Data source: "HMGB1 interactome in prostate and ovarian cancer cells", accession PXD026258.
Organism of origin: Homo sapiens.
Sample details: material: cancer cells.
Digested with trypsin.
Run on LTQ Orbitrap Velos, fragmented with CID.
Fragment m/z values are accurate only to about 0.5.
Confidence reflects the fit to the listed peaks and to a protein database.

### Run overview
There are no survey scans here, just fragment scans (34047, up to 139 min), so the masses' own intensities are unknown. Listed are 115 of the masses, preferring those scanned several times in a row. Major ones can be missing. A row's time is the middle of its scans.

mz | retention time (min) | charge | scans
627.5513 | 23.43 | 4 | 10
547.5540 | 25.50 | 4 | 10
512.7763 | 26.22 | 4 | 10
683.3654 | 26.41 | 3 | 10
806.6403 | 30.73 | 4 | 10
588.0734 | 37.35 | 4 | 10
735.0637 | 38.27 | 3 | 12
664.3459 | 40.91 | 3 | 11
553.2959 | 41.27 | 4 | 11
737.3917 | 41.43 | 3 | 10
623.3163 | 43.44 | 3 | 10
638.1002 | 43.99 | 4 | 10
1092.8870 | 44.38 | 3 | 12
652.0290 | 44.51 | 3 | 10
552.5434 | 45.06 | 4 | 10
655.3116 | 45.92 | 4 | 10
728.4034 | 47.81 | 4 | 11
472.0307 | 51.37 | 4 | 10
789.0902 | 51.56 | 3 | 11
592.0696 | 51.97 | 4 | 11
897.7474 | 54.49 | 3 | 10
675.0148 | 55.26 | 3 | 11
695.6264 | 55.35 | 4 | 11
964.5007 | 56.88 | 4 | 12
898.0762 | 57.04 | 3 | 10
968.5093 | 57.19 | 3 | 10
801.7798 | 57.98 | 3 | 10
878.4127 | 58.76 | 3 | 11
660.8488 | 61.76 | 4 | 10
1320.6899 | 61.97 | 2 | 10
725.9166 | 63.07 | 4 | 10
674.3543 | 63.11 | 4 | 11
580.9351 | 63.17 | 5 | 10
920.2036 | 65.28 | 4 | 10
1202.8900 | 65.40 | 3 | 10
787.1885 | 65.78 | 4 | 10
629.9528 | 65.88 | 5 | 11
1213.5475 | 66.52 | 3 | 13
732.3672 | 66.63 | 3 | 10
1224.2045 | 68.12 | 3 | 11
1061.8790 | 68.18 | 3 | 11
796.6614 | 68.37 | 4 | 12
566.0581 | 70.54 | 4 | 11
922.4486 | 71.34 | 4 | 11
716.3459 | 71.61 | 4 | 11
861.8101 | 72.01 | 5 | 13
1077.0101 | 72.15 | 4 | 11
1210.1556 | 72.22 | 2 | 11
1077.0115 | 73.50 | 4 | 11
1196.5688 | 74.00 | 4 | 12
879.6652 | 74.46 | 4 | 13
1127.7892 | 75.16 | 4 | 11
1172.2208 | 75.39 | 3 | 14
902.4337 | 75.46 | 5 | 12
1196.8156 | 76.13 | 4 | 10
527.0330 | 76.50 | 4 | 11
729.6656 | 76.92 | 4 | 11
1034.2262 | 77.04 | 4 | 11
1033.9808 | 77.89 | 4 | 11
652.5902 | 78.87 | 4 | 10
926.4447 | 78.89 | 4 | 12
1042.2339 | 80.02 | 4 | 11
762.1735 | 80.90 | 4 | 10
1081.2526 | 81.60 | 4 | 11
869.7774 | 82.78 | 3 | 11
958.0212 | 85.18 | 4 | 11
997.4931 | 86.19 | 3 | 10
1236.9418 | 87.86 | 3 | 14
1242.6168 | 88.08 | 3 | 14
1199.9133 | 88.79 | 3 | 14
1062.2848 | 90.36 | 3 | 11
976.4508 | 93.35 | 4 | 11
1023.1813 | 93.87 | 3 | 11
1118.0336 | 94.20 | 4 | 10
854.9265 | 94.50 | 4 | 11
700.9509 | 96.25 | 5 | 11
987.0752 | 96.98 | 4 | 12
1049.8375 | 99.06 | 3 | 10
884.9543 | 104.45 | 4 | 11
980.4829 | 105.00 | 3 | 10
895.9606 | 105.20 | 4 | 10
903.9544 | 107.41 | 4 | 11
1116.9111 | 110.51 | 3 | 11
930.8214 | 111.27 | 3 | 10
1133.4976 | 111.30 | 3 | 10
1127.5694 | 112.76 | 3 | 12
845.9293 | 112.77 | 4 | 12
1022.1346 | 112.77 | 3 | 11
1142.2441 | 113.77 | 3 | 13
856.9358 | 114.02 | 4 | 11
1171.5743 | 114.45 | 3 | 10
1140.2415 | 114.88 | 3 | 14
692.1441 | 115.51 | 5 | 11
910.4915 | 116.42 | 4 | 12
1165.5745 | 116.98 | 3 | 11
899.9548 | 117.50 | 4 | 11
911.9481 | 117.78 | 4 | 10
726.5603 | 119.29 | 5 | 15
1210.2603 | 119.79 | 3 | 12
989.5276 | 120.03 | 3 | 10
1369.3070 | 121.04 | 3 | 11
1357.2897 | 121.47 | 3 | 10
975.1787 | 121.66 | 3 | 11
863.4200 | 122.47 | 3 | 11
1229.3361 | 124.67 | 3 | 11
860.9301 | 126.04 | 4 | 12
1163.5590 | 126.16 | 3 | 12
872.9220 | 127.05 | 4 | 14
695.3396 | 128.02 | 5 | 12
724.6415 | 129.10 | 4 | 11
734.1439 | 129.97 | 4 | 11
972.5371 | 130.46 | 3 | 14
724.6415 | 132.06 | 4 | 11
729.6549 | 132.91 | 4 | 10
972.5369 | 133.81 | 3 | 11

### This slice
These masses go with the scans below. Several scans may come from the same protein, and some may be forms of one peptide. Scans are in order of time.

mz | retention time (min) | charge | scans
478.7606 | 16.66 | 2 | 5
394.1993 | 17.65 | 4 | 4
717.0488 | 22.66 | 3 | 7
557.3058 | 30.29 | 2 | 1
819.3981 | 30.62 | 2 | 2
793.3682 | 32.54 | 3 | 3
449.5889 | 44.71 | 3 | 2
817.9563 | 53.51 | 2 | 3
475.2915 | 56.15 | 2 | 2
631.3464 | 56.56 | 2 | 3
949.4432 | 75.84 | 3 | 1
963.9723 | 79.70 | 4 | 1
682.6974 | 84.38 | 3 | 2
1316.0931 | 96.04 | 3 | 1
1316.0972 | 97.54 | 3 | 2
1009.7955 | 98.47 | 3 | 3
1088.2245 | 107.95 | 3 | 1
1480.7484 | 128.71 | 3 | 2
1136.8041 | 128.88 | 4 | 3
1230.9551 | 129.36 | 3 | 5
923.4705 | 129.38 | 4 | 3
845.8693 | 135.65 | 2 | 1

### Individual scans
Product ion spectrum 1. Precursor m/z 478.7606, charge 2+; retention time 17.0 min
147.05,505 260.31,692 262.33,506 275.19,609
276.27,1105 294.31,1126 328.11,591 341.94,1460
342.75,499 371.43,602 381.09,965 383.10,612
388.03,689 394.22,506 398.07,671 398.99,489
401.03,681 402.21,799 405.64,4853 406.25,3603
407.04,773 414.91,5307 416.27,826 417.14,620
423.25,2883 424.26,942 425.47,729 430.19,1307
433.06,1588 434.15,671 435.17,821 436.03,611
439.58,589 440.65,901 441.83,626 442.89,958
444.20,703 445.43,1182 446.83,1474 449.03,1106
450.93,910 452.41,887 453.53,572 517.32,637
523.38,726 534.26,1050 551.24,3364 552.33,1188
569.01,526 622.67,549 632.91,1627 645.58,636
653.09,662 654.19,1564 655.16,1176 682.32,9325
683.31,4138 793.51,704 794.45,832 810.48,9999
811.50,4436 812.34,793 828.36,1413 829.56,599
Ranked matches:
  RHEQMKK | high, 99%
Protein: Septin-7 (SEPTIN7, Q16181)
Matched peaks: 147.05: y1, 275.19: y2, 406.25: y3, 294.31: b2, 423.25: b3, 551.24: b4, 682.32: b5, 810.48: b6, 405.64: b6++, 517.32: y4-NH3, 276.27: b4++ or b2-H2O, 534.26: y4 or b4-NH3, 424.26: b3 13C, 552.33: b4 13C, 683.31: b5 13C, 811.50: b6 13C

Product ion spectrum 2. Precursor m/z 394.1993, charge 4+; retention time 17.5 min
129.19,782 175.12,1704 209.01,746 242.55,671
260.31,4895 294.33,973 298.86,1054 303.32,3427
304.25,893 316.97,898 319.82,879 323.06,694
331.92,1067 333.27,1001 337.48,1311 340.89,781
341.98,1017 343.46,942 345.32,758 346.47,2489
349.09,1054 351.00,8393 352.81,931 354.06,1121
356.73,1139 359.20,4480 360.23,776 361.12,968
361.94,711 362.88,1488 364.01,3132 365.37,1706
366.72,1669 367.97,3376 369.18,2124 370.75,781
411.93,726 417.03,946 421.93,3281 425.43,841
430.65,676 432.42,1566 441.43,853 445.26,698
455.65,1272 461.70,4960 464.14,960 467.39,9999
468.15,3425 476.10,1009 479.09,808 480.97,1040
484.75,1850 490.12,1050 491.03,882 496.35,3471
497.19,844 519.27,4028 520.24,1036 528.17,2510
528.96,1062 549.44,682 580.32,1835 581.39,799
Ranked matches:
  SSHRKENSESEKR | high, 99%
Protein: Peptidyl-prolyl cis-trans isomerase G (PPIG, Q13427)
Matched peaks: 303.32: y2, 432.42: y3, 519.27: y4, 260.31: y4++, 367.97: y6++, 425.43: y7++, 421.93: y10+++, 496.35: y12+++, 298.86: b5++, 528.17: b9++, 175.12: y1 or b2, 467.39: y11+++ or b12+++, 520.24: y4 13C

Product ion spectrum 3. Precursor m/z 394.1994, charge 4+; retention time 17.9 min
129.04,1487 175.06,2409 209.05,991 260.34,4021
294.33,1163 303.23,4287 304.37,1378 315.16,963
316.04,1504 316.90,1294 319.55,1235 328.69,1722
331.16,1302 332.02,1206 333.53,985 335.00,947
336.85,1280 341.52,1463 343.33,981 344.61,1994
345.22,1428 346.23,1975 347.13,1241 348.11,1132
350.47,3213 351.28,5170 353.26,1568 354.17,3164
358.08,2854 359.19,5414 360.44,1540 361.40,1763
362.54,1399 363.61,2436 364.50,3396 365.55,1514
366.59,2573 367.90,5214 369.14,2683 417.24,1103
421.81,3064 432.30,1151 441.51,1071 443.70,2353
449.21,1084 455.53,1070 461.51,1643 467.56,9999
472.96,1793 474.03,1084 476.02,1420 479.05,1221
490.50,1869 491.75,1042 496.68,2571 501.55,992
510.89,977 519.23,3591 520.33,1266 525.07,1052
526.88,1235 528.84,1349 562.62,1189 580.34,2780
Same precursor as scan 2 and at about the same time. The peaks in common include scan 2's y2, y3, y4, y4++ and y10+++.
Ranked matches:
  SSHRKENSESEKR | high, 99%
Protein: Peptidyl-prolyl cis-trans isomerase G (PPIG, Q13427)
Matched peaks: 303.23: y2, 432.30: y3, 519.23: y4, 260.34: y4++, 421.81: y10+++, 175.06: y1 or b2, 467.56: y11+++ or b12+++, 520.33: y4 13C

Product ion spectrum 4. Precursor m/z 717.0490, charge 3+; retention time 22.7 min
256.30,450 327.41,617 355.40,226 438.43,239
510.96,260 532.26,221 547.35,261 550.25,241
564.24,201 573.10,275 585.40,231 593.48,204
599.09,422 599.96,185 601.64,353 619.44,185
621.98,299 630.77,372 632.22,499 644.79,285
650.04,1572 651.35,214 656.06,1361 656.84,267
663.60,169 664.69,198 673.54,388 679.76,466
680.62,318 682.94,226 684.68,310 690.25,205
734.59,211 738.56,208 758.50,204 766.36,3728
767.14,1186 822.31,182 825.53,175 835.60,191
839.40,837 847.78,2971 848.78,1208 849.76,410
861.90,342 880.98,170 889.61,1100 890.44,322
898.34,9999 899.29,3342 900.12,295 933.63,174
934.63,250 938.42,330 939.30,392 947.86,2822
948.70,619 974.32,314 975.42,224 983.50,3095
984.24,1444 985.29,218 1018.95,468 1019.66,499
Ranked matches:
  LAAVTYN(deam)GVDNNKNKGQLTK | low, 55%
  LAAVTYNGVDNNKNKGQ(deam)LTK | very low, 15%
  LAAVTYNGVDNNKN(deam)KGQLTK | very low, 10%
  LAAVTYNGVDNN(deam)KNKGQLTK | very low, 5%
These differ only in where the modification sits.
Protein: Septin-7 (SEPTIN7, Q16181)
Matched peaks for the leading candidate: 766.36: y14++, 847.78: y15++, 898.34: y16++, 947.86: y17++, 983.50: y18++, 656.06: y18+++, 256.30: b3, 355.40: b4, 619.44: b6, 738.56: b14++, 650.04: y18-H2O+++ or y18-NH3+++

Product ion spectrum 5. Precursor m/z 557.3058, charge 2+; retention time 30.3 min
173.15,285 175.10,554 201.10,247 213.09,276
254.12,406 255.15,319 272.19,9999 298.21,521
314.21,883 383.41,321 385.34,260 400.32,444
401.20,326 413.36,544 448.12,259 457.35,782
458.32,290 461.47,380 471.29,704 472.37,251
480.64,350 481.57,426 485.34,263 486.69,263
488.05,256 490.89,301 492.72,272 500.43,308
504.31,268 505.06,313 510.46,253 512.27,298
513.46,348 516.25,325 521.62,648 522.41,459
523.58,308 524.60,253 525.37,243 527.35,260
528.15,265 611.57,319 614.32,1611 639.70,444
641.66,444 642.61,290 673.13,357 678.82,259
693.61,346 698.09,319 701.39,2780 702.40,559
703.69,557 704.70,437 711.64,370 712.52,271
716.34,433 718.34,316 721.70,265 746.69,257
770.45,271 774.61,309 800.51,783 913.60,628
Ranked matches:
  GTLKAGEGAGPR | low, 55%
  SEPWITKPR | very low, 5%
More than one peptide fits the precursor and some of the fragments.
Protein: Isoform 3 of Type 1 phosphatidylinositol 4,5-bisphosphate 4-phosphatase (PIP4P1, Q86T03-3), if the peptide is right
Matched peaks for the leading candidate: 175.10: y1, 457.35: y5, 471.29: b5, 272.19: y2 or b3, 458.32: y5 13C, 472.37: b5 13C

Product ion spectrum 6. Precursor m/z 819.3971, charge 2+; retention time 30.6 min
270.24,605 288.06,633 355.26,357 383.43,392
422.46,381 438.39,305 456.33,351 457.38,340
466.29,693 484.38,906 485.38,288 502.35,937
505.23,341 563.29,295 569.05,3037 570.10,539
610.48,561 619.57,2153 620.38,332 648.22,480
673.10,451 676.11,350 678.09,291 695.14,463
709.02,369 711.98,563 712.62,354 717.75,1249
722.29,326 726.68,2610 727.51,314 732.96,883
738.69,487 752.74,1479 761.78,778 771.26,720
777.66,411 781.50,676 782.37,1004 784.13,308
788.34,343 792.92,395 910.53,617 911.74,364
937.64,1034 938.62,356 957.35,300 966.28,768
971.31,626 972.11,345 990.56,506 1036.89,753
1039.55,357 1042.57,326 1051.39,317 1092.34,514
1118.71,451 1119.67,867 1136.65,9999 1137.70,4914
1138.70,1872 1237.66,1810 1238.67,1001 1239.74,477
Ranked matches:
  ADTLTPEECQQFKK | fairly high, 90%
Protein: Septin-7 (SEPTIN7, Q16181)
Matched peaks: 422.46: y3, 781.50: y6, 910.53: y7, 1039.55: y8, 1136.65: y9, 569.05: y9++, 1237.66: y10, 619.57: y10++, 726.68: y12++, 502.35: b5, 1118.71: y9-H2O, 1119.67: y9-NH3, 270.24: b3-H2O, 484.38: b5-H2O, 485.38: b5-H2O 13C, 1137.70: y9 13C, 1238.67: y10 13C

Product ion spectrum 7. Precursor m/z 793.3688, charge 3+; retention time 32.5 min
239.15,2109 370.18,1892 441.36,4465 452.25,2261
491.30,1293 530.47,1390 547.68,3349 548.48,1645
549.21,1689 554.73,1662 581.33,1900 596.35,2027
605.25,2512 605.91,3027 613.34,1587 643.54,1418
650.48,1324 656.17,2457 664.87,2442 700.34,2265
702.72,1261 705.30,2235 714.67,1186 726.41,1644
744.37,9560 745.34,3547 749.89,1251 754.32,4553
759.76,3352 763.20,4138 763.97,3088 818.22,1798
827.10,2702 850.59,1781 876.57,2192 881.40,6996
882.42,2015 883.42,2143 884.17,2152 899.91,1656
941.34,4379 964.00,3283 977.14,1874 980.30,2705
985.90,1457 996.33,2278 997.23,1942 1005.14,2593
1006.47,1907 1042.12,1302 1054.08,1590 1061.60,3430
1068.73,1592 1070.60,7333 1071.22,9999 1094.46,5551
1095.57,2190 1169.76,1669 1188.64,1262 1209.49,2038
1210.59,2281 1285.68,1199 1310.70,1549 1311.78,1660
Ranked matches:
  THMQDLKDVTN(deam)NVHYENYR | medium, 70%
  THMQDLKDVTNN(deam)VHYENYR | very low, 25%
These differ only in where the modification sits.
Protein: Septin-7 (SEPTIN7, Q16181)
Matched peaks for the leading candidate: 452.25: y3, 581.33: y4, 744.37: y5, 881.40: y6, 441.36: y6++, 980.30: y7, 1094.46: y8, 547.68: y8++, 1209.49: y9, 605.25: y9++, 1310.70: y10, 656.17: y10++, 705.30: y11++, 763.20: y12++, 827.10: y13++, 883.42: y14++, 941.34: y15++, 1005.14: y16++, 1070.60: y17++, 759.76: y18+++, 239.15: b2, 370.18: b3, 613.34: b5, 899.91: b15++, 964.00: b16++, 596.35: y9-H2O++ or b5-NH3, 726.41: b6 or y5-H2O, 818.22: b14++ or y13-H2O++, 745.34: y5 13C, 882.42: y6 13C, 1095.57: y8 13C

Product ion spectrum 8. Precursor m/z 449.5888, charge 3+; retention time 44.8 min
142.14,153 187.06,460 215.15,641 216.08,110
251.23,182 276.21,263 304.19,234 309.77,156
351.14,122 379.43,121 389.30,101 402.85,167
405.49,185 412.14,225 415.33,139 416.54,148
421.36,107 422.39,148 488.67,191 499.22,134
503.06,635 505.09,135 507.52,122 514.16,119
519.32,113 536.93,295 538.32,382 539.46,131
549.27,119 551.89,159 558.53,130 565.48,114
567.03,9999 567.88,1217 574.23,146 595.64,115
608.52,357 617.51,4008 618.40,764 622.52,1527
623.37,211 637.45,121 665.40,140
Ranked matches:
  ITGASLADIMAKR | high, 99%
Protein: Large ribosomal subunit protein eL24 (RPL24, P83731)
Matched peaks: 503.06: y9++, 538.32: y10++, 567.03: y11++, 617.51: y12++, 215.15: b2, 608.52: y12-H2O++, 187.06: a2

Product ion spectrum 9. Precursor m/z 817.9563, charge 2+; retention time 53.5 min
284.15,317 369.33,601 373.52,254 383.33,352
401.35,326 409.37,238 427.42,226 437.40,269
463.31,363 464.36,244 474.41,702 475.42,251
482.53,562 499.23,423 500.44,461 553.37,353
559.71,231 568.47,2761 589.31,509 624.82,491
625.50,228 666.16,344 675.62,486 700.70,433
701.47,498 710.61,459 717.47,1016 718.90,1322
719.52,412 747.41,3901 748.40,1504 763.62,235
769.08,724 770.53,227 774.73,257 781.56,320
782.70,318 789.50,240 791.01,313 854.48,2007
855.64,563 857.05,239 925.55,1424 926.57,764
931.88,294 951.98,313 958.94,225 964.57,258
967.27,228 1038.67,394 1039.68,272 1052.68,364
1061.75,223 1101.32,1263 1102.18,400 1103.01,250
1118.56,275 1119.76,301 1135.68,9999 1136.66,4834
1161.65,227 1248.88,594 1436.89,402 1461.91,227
Ranked matches:
  EQEIATFVKDTILK | high, 99%
Protein: Titin (TTN, Q8WZ42)
Matched peaks: 373.52: y3, 474.41: y4, 589.31: y5, 717.47: y6, 1135.68: y10, 568.47: y10++, 1248.88: y11, 500.44: b4, 1161.65: b10, 369.33: b3-H2O, 553.37: b5-H2O, 475.42: y4 13C, 1136.66: y10 13C

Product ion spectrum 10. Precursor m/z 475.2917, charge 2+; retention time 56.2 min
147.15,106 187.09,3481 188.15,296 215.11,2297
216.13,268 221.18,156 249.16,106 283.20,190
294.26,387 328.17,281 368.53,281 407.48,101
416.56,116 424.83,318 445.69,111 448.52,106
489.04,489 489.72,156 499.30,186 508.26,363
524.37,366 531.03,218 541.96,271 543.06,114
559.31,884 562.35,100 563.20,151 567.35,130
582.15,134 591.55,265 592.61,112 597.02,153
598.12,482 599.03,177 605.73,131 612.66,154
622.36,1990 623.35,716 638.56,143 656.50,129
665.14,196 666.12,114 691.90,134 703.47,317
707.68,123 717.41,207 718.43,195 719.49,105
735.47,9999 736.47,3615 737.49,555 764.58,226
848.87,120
Ranked matches:
  DVISLKFK | fairly high, 85%
Protein: Contactin-associated protein-like 3B (CNTNAP3B, Q96NU0) (or a close relative)
Matched peaks: 294.26: y2, 622.36: y5, 735.47: y6, 215.11: b2, 328.17: b3, 717.41: y6-H2O, 187.09: a2, 623.35: y5 13C, 736.47: y6 13C

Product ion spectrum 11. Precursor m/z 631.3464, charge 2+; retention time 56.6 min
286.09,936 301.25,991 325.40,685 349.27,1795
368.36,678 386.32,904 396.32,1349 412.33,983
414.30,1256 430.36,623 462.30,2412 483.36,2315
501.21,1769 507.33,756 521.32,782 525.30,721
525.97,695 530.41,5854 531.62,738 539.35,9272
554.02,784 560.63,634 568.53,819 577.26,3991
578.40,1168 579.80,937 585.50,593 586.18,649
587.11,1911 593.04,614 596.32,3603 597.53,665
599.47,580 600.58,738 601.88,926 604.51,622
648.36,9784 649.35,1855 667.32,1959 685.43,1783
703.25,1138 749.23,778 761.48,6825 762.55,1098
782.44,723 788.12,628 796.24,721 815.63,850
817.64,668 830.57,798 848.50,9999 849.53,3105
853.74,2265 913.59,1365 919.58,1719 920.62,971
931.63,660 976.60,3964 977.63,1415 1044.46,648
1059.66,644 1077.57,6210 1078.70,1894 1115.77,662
Ranked matches:
  AITGASLADIMAK | high, 99%
Protein: Large ribosomal subunit protein eL24 (RPL24, P83731)
Matched peaks: 349.27: y3, 462.30: y4, 577.26: y5, 648.36: y6, 761.48: y7, 848.50: y8, 919.58: y9, 976.60: y10, 1077.57: y11, 539.35: y11++, 286.09: b3, 414.30: b5, 501.21: b6, 685.43: b8, 913.59: b10, 1044.46: b11, 830.57: y8-H2O, 1059.66: y11-H2O, 396.32: b5-H2O, 483.36: b6-H2O, 667.32: b8-H2O, 782.44: b9-H2O, 386.32: a5, 596.32: y12++ or b7-H2O, 578.40: y5 13C, 649.35: y6 13C, 762.55: y7 13C, 849.53: y8 13C, 920.62: y9 13C, 977.63: y10 13C, 1078.70: y11 13C

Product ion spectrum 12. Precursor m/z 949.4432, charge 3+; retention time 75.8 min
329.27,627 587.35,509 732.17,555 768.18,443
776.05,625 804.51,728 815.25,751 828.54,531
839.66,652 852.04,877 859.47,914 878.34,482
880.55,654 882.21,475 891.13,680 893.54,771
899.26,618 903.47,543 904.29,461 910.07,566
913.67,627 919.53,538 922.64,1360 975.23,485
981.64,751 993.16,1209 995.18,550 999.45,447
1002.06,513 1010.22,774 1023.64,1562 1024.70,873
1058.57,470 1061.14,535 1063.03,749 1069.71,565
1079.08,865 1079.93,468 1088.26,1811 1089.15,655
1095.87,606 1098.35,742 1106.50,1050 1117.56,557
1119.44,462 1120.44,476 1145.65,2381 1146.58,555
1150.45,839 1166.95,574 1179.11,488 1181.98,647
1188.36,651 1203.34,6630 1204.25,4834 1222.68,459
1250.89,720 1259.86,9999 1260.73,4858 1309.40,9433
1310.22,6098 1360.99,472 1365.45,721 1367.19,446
Ranked matches:
  TQVIDDESDYFASDSNQWLSKLER | fairly high, 90%
Protein: Activating signal cointegrator 1 (TRIP4, Q15650)
Matched peaks: 922.64: y15++, 1023.64: y17++, 1088.26: y18++, 1145.65: y19++, 1203.34: y20++, 1259.86: y21++, 1309.40: y22++, 329.27: b3, 1079.08: y18-H2O++

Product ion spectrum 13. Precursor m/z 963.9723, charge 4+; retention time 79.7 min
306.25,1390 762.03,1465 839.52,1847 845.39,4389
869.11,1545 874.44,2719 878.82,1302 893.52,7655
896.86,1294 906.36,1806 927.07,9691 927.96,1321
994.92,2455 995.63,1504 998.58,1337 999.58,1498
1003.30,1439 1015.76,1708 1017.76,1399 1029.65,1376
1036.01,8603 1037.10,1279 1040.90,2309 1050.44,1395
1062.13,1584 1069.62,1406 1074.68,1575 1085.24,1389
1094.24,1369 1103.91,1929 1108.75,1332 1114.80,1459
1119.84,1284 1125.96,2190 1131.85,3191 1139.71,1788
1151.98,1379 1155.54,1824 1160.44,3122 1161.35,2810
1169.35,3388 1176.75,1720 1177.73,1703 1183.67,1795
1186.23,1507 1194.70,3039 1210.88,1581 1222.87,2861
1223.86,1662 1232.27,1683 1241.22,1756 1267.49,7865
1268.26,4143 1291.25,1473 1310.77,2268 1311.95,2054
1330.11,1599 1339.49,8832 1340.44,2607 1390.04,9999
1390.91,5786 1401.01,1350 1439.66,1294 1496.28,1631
Ranked matches:
  N(deam)ASTSTSVINVTGSPVTTFLAASTHDDKSLDEAIDMR | very low, 10%
  NASTSTSVINVTGSPVTTFLAASTHDDKSLDEAIDMR isolated at M+1 | very low, 10%
  NASTSTSVINVTGSPVTTFLAASTHDDKSLDEAIDMR(cit) | very low, 5%
Protein: E3 ubiquitin-protein ligase MSL2 (MSL2, Q9HCI7), if the peptide is right
Matched peaks for the leading candidate: 306.25: y2, 994.92: y18++, 1169.35: y21++, 1267.49: y23++, 1310.77: y24++, 874.44: y24+++, 1339.49: y25++, 893.52: y25+++, 1390.04: y26++, 927.07: y26+++, 1439.66: y27++, 1496.28: y28++, 1036.01: y29+++, 1160.44: y33+++, 1176.75: b12, 1155.54: b24++, 845.39: y23+++ or b9-NH3

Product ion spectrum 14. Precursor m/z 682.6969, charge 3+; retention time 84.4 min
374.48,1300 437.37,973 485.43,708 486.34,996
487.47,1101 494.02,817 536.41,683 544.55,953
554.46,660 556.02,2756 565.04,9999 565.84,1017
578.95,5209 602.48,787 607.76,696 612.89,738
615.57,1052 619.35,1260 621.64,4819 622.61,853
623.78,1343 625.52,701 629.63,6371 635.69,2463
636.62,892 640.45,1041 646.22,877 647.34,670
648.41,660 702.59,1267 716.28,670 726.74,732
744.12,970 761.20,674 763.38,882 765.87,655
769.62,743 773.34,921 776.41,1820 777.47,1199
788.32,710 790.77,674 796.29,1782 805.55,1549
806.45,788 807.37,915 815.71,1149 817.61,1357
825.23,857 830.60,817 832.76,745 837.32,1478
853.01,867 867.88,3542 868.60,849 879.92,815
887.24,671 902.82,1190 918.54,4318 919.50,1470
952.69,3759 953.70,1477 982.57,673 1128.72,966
Ranked matches:
  AAPCIYWLPLTDSQIVQK | fairly high, 90%
Protein: Apoptotic chromatin condensation inducer in the nucleus (ACIN1, Q9UKV3)
Matched peaks: 374.48: y3, 487.47: y4, 615.57: y5, 702.59: y6, 817.61: y7, 621.64: y11++, 796.29: y13++, 952.69: y16++, 619.35: b6, 805.55: b7, 837.32: b15++, 556.02: b10-H2O++ or y10-H2O++, 565.04: y10++ or b10++, 918.54: y8 or b8, 1128.72: b10 or y10, 806.45: b7 13C

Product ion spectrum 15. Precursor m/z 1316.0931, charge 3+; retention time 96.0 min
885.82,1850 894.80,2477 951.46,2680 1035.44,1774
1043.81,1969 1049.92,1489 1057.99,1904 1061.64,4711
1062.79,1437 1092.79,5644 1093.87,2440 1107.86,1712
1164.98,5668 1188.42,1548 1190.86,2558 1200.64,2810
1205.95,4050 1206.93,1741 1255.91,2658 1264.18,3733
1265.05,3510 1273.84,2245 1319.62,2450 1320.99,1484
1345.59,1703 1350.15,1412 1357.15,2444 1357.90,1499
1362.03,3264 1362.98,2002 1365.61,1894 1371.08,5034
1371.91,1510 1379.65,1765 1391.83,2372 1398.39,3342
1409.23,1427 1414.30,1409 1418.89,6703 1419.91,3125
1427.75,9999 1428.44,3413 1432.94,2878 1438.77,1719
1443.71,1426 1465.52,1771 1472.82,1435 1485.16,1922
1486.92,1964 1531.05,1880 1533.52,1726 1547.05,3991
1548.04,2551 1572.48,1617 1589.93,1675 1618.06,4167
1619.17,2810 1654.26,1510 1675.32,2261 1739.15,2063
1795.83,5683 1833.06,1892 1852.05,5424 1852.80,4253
Ranked matches:
  HLQLAIRNDEELN(deam)KLLGGVTIAQGGVLPNIQAVLLPK | medium, 70%
  HLQLAIRNDEELNKLLGGVTIAQ(deam)GGVLPNIQAVLLPK | very low, 5%
These differ only in where the modification sits.
Protein: Histone H2AX (H2AX, P16104) (or a close relative), if the peptide is right
Matched peaks for the leading candidate: 1092.79: y10, 1205.95: y11, 1362.03: y13, 1418.89: y14, 1547.05: y15, 1618.06: y16, 1443.71: y28++, 1061.64: b9, 1190.86: b10, 1319.62: b11, 1432.94: b12, 1427.75: b27++, 1533.52: b29++, 1589.93: b30++, 1654.26: b31++, 1739.15: b33++, 1795.83: b34++, 1852.05: b35++, 1255.91: b23-H2O++, 1200.64: y24++ or b22++, 1062.79: b9 13C, 1093.87: y10 13C, 1206.93: y11 13C, 1362.98: y13 13C, 1419.91: y14 13C, 1619.17: y16 13C

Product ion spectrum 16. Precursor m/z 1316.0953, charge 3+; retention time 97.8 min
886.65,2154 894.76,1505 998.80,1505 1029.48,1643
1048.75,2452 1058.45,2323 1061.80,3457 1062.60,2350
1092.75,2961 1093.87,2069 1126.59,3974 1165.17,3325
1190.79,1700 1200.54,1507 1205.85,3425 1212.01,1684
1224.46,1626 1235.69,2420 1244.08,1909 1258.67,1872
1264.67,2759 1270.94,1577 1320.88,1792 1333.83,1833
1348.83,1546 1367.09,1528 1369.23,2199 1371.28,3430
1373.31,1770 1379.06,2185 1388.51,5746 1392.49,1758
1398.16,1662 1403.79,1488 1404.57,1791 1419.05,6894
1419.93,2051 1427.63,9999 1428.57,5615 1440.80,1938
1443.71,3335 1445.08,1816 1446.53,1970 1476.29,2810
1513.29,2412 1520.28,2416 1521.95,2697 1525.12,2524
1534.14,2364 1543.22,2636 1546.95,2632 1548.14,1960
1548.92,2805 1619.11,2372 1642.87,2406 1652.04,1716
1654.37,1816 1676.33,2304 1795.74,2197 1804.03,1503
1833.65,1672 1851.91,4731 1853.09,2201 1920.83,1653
Ranked matches:
  HLQLAIRNDEELN(deam)KLLGGVTIAQGGVLPNIQAVLLPK | very low, 35%
  HLQLAIRN(deam)DEELNKLLGGVTIAQGGVLPNIQAVLLPK | very low, 25%
  HLQ(deam)LAIRNDEELNKLLGGVTIAQGGVLPNIQAVLLPK | very low, 10%
  HLQLAIR(cit)NDEELNKLLGGVTIAQGGVLPNIQAVLLPK | very low, 5%
These differ only in where the modification sits.
Protein: Histone H2AX (H2AX, P16104) (or a close relative), if the peptide is right
Matched peaks for the leading candidate: 1092.75: y10, 1205.85: y11, 1419.05: y14, 1546.95: y15, 1379.06: y27++, 1443.71: y28++, 1061.80: b9, 1190.79: b10, 1058.45: b19++, 1165.17: b21++, 1371.28: b26++, 1427.63: b27++, 1476.29: b28++, 1654.37: b31++, 1795.74: b34++, 1851.91: b35++, 1200.54: y24++ or b22++, 1264.67: b23++ or y36-H2O+++, 1093.87: y10 13C, 1419.93: y14 13C, 1548.14: y15 13C

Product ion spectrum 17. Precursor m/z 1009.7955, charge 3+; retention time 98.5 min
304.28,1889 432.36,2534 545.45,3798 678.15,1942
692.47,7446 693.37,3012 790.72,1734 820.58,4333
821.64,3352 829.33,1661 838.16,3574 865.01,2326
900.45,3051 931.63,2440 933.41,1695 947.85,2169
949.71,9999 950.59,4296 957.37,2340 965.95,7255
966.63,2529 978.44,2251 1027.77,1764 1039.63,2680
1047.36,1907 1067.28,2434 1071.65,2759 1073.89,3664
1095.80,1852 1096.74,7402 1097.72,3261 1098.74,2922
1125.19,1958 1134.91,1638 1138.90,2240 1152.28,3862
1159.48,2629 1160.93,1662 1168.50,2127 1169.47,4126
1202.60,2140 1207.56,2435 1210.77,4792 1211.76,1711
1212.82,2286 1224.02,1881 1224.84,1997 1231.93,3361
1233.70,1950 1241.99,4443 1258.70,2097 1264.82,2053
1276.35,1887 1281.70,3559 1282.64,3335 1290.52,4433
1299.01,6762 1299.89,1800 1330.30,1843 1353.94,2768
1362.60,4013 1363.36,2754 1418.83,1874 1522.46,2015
Ranked matches:
  FTLDCTHPVEDGIMDAANFEQFLQER isolated at M+1 | low, 40%
  FTLDCTHPVEDGIMDAANFEQ[+0.9840]FLQER | very low, 20%
  FTLDCTHPVEDGIMDAAN[+0.9840]FEQFLQER | very low, 15%
Protein: Large ribosomal subunit protein eL22 (RPL22, P35268), if the peptide is right
Matched peaks for the leading candidate: 304.28: y2, 432.36: y3, 545.45: y4, 692.47: y5, 820.58: y6, 949.71: y7, 1096.74: y8, 1210.77: y9, 1281.70: y10, 1224.02: y21++, 1258.70: b11, 838.16: b15++, 965.95: b18++, 1039.63: b19++, 1168.50: b21++, 1241.99: b22++, 1362.60: b24++, 931.63: y7-H2O, 1264.82: y10-NH3, 693.37: y5 13C, 950.59: y7 13C, 1097.72: y8 13C, 1211.76: y9 13C, 1282.64: y10 13C

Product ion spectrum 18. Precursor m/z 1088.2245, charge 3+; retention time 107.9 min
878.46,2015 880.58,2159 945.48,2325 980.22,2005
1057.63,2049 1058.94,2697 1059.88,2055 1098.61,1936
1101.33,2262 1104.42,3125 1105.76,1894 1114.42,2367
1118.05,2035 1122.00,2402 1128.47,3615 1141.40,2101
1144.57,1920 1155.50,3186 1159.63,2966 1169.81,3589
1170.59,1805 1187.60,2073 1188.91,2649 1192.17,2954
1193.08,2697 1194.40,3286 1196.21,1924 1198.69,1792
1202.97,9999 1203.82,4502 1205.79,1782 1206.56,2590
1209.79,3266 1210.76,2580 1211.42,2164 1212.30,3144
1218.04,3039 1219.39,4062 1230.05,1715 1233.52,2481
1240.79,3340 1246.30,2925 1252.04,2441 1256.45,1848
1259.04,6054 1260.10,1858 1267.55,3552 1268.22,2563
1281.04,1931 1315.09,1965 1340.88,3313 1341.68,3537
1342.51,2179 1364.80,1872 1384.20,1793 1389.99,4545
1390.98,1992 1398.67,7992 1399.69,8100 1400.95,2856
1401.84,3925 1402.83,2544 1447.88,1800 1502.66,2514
Ranked matches:
  FGYVDFESAEDLEKALELTGLKVFGN(deam)EIK | low, 45%
  FGYVDFESAEDLEKALELTGLKVFGNEIK isolated at M+1 | very low, 15%
The 1 Da shift has two readings: isotope or deamidation.
Protein: Nucleolin (NCL, P19338), if the peptide is right
Matched peaks for the leading candidate: 1105.76: y10, 1206.56: y11, 1159.63: y21++, 1202.97: y22++, 1267.55: y23++, 1341.68: y24++, 1398.67: y25++, 1502.66: b13, 945.48: b8 or y17++

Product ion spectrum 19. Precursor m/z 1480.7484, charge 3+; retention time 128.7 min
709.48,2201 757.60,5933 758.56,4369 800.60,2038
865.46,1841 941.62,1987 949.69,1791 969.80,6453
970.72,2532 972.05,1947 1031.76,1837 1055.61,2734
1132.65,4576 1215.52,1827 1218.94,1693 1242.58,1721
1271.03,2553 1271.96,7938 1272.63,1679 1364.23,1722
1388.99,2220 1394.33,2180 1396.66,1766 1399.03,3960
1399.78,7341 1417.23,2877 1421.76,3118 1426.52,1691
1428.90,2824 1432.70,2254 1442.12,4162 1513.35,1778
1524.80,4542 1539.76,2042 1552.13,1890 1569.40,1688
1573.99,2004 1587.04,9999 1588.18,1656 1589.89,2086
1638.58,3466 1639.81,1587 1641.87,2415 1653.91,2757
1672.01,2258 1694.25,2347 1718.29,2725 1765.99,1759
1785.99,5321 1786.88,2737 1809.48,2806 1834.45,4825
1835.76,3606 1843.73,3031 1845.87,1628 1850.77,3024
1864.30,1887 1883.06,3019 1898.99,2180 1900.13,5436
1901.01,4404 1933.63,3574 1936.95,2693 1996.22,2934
Ranked matches:
  YSEELKSSQDELNDFIIQLDEEVEGMQSTILVLQQQLK | fairly high, 90%
Protein: Pre-mRNA-splicing regulator WTAP (WTAP, Q15007)
Matched peaks: 757.60: y6, 969.80: y8, 1271.03: y11, 1399.03: y12, 1587.04: y14, 1215.52: y21++, 1271.96: y22++, 1785.99: b15, 1898.99: b16, 970.72: y8 13C, 1588.18: y14 13C, 1786.88: b15 13C

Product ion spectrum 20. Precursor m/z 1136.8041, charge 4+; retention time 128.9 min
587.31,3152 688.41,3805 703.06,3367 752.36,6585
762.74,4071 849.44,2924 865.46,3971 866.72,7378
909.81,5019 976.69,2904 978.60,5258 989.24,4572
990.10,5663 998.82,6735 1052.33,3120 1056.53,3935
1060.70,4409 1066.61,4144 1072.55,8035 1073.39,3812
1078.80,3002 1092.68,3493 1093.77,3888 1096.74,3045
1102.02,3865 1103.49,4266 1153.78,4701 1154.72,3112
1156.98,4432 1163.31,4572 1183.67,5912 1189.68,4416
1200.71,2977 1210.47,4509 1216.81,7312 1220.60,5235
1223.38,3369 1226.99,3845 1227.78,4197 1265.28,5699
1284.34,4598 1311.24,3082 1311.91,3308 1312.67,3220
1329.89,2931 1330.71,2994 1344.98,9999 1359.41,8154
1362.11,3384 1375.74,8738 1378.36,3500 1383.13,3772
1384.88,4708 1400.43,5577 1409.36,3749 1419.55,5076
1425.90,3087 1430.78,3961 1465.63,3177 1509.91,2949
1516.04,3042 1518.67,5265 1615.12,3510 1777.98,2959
Ranked matches:
  LDNLQQEIDFLTALYQAELSQMQTQISETN(deam)VILSM(ox)DNNR | very low, 25%
  LDNLQQEIDFLTALYQAELSQ(deam)MQTQISETNVILSM(ox)DNNR | very low, 15%
  LDNLQQEIDFLTALYQAELSQMQTQ(deam)ISETNVILSM(ox)DNNR | very low, 10%
  LDNLQQEIDFLTALYQAELSQMQ(deam)TQISETNVILSM(ox)DNNR | very low, 10%
These differ only in where the modification sits.
Protein: Keratin, type II cytoskeletal 1 (KRT1, P04264) (or a close relative), a common contaminant, if the peptide is right
Matched peaks for the leading candidate: 752.36: y6, 865.46: y7, 978.60: y8, 1509.91: y13, 1465.63: y25++, 1216.81: b10, 1329.89: b11, 1430.78: b12, 1615.12: b14, 1777.98: b15, 1153.78: b20++, 1518.67: b26++, 1330.71: b11 13C

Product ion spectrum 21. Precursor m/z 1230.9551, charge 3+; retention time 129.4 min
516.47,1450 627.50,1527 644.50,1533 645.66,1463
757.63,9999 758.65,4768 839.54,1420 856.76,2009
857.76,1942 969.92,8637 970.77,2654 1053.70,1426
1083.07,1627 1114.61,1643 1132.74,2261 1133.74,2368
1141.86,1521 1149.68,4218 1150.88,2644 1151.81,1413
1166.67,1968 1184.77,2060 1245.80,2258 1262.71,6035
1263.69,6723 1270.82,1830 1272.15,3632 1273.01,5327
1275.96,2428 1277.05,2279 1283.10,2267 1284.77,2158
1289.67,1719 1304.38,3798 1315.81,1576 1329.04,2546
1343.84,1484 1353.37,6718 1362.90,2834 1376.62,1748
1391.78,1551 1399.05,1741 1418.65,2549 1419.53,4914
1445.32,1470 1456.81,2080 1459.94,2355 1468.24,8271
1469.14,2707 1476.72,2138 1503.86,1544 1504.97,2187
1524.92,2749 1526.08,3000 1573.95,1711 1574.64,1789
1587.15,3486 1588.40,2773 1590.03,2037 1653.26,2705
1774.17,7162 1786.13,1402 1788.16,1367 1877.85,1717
Relative to scan 19, this peptide measures about 749.38 Da lighter. Recurring here: scan 19's y6, y8, y11, y12, y14 and y22++. Moved by the same mass: that scan's b16 to 1149.68 (b10 here).
Ranked matches:
  SSQDELNDFIIQLDEEVEGMQSTILVLQQQLK | fairly high, 90%
Protein: Pre-mRNA-splicing regulator WTAP (WTAP, Q15007)
Matched peaks: 516.47: y4, 644.50: y5, 757.63: y6, 856.76: y7, 969.92: y8, 1270.82: y11, 1399.05: y12, 1587.15: y14, 1272.15: y22++, 1149.68: b10, 1262.71: b11, 1503.86: b13, 1418.65: b25++, 1588.40: b28++, 627.50: y5-NH3, 1245.80: b22-H2O++ or b11-NH3, 758.65: y6 13C, 970.77: y8 13C

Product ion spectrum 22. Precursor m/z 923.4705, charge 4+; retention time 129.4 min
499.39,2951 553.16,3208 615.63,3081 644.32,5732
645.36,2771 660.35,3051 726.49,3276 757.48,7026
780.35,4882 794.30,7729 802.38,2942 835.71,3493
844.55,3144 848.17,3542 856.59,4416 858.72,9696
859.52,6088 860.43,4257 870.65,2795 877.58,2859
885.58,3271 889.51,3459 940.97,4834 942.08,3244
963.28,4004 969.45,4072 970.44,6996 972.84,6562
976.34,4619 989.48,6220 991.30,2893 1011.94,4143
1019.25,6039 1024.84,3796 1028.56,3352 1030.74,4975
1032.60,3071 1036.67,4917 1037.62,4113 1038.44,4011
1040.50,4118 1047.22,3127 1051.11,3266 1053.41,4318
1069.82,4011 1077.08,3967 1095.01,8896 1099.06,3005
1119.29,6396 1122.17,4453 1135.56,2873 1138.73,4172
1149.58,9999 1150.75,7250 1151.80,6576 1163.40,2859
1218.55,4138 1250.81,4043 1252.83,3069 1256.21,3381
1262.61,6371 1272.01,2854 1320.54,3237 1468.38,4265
Same neutral mass as scan 21, at another charge and at about the same time. Shared peaks include scan 21's b10, b11, y5, y6, y7 and y22++.
Ranked matches:
  SSQDELNDFIIQLDEEVEGMQSTILVLQQQLK | fairly high, 90%
Protein: Pre-mRNA-splicing regulator WTAP (WTAP, Q15007)
Matched peaks: 644.32: y5, 757.48: y6, 856.59: y7, 972.84: y17++, 1272.01: y22++, 660.35: b6, 1149.58: b10, 1262.61: b11, 499.39: y4-NH3, 645.36: y5 13C, 1150.75: b10 13C

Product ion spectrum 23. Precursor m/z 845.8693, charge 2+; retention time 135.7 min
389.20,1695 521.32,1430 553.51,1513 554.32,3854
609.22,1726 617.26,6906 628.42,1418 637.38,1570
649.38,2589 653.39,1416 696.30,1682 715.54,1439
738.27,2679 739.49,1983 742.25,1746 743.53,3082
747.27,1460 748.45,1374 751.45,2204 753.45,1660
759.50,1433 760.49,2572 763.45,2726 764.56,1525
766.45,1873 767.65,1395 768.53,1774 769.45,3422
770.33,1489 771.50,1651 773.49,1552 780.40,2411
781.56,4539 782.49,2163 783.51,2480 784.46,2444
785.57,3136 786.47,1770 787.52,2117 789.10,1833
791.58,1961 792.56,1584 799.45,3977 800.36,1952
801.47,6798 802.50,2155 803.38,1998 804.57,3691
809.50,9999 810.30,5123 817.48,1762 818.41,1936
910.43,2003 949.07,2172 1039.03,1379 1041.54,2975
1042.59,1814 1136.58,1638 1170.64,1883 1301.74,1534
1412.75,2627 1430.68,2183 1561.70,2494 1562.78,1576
Ranked matches:
  KMEMEMEQVFEMK isolated at M+1 | very low, 25%
Protein: Septin-7 (SEPTIN7, Q16181), if the peptide is right
Matched peaks: 554.32: y4, 653.39: y5, 781.56: y6, 910.43: y7, 1041.54: y8, 521.32: y8++, 1170.64: y9, 1301.74: y10, 1430.68: y11, 1561.70: y12, 389.20: b3, 649.38: b5, 780.40: b6, 1136.58: b9, 1412.75: b11, 763.45: y6-H2O or b6-NH3, 782.49: y6 13C, 1042.59: y8 13C, 1562.78: y12 13C

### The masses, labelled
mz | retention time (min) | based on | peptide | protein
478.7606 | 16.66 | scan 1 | RHEQMKK | SEPTIN7
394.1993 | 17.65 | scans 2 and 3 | SSHRKENSESEKR | PPIG
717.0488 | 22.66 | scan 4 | LAAVTYN(deam)GVDNNKNKGQLTK (site uncertain) | SEPTIN7
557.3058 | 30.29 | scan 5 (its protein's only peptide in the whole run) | GTLKAGEGAGPR (uncertain) | PIP4P1, if the peptide is right (rests on one peptide)
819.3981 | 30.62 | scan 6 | ADTLTPEECQQFKK | SEPTIN7
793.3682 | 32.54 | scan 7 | THMQDLKDVTN(deam)NVHYENYR (site uncertain) | SEPTIN7
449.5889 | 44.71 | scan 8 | ITGASLADIMAKR | RPL24
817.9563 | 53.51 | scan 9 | EQEIATFVKDTILK | TTN
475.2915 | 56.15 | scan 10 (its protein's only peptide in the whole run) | DVISLKFK | CNTNAP3B (or a close relative) (rests on one peptide)
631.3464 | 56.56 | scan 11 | AITGASLADIMAK | RPL24
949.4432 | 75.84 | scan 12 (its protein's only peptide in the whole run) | TQVIDDESDYFASDSNQWLSKLER | TRIP4 (rests on one peptide)
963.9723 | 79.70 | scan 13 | N(deam)ASTSTSVINVTGSPVTTFLAASTHDDKSLDEAIDMR (only a guess) | MSL2, if the peptide is right
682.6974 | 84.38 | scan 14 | AAPCIYWLPLTDSQIVQK | ACIN1
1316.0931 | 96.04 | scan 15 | HLQLAIRNDEELN(deam)KLLGGVTIAQGGVLPNIQAVLLPK (uncertain) | H2AX (or a close relative), if the peptide is right
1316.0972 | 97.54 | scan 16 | HLQLAIRNDEELN(deam)KLLGGVTIAQGGVLPNIQAVLLPK (only a guess) | H2AX (or a close relative), if the peptide is right
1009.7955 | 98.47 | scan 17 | FTLDCTHPVEDGIMDAANFEQFLQER isolated at M+1 (only a guess) | RPL22, if the peptide is right
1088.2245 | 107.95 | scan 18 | FGYVDFESAEDLEKALELTGLKVFGN(deam)EIK (only a guess) | NCL, if the peptide is right
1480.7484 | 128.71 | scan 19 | YSEELKSSQDELNDFIIQLDEEVEGMQSTILVLQQQLK | WTAP
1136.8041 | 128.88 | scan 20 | LDNLQQEIDFLTALYQAELSQMQTQISETN(deam)VILSM(ox)DNNR (only a guess) | KRT1 (or a close relative), a contaminant, if the peptide is right
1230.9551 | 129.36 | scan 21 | SSQDELNDFIIQLDEEVEGMQSTILVLQQQLK | WTAP
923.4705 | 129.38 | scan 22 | SSQDELNDFIIQLDEEVEGMQSTILVLQQQLK | WTAP
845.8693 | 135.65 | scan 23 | KMEMEMEQVFEMK isolated at M+1 (only a guess) | SEPTIN7, if the peptide is right

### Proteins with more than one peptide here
- Scans 1, 4, 6 and 7: 4 peptides of Septin-7 (SEPTIN7, Q16181). These scans cover residues 196-209, 292-310, 314-333 and 382-388 of its 437 residues. Scan 23 may belong here too.
- Scans 8 and 11: 2 peptides of Large ribosomal subunit protein eL24 (RPL24, P83731). These scans cover residues 81-94 of its 157 residues.
- Scans 19, 21 and 22: 2 peptides of Pre-mRNA-splicing regulator WTAP (WTAP, Q15007). These scans cover residues 193-230 of its 396 residues.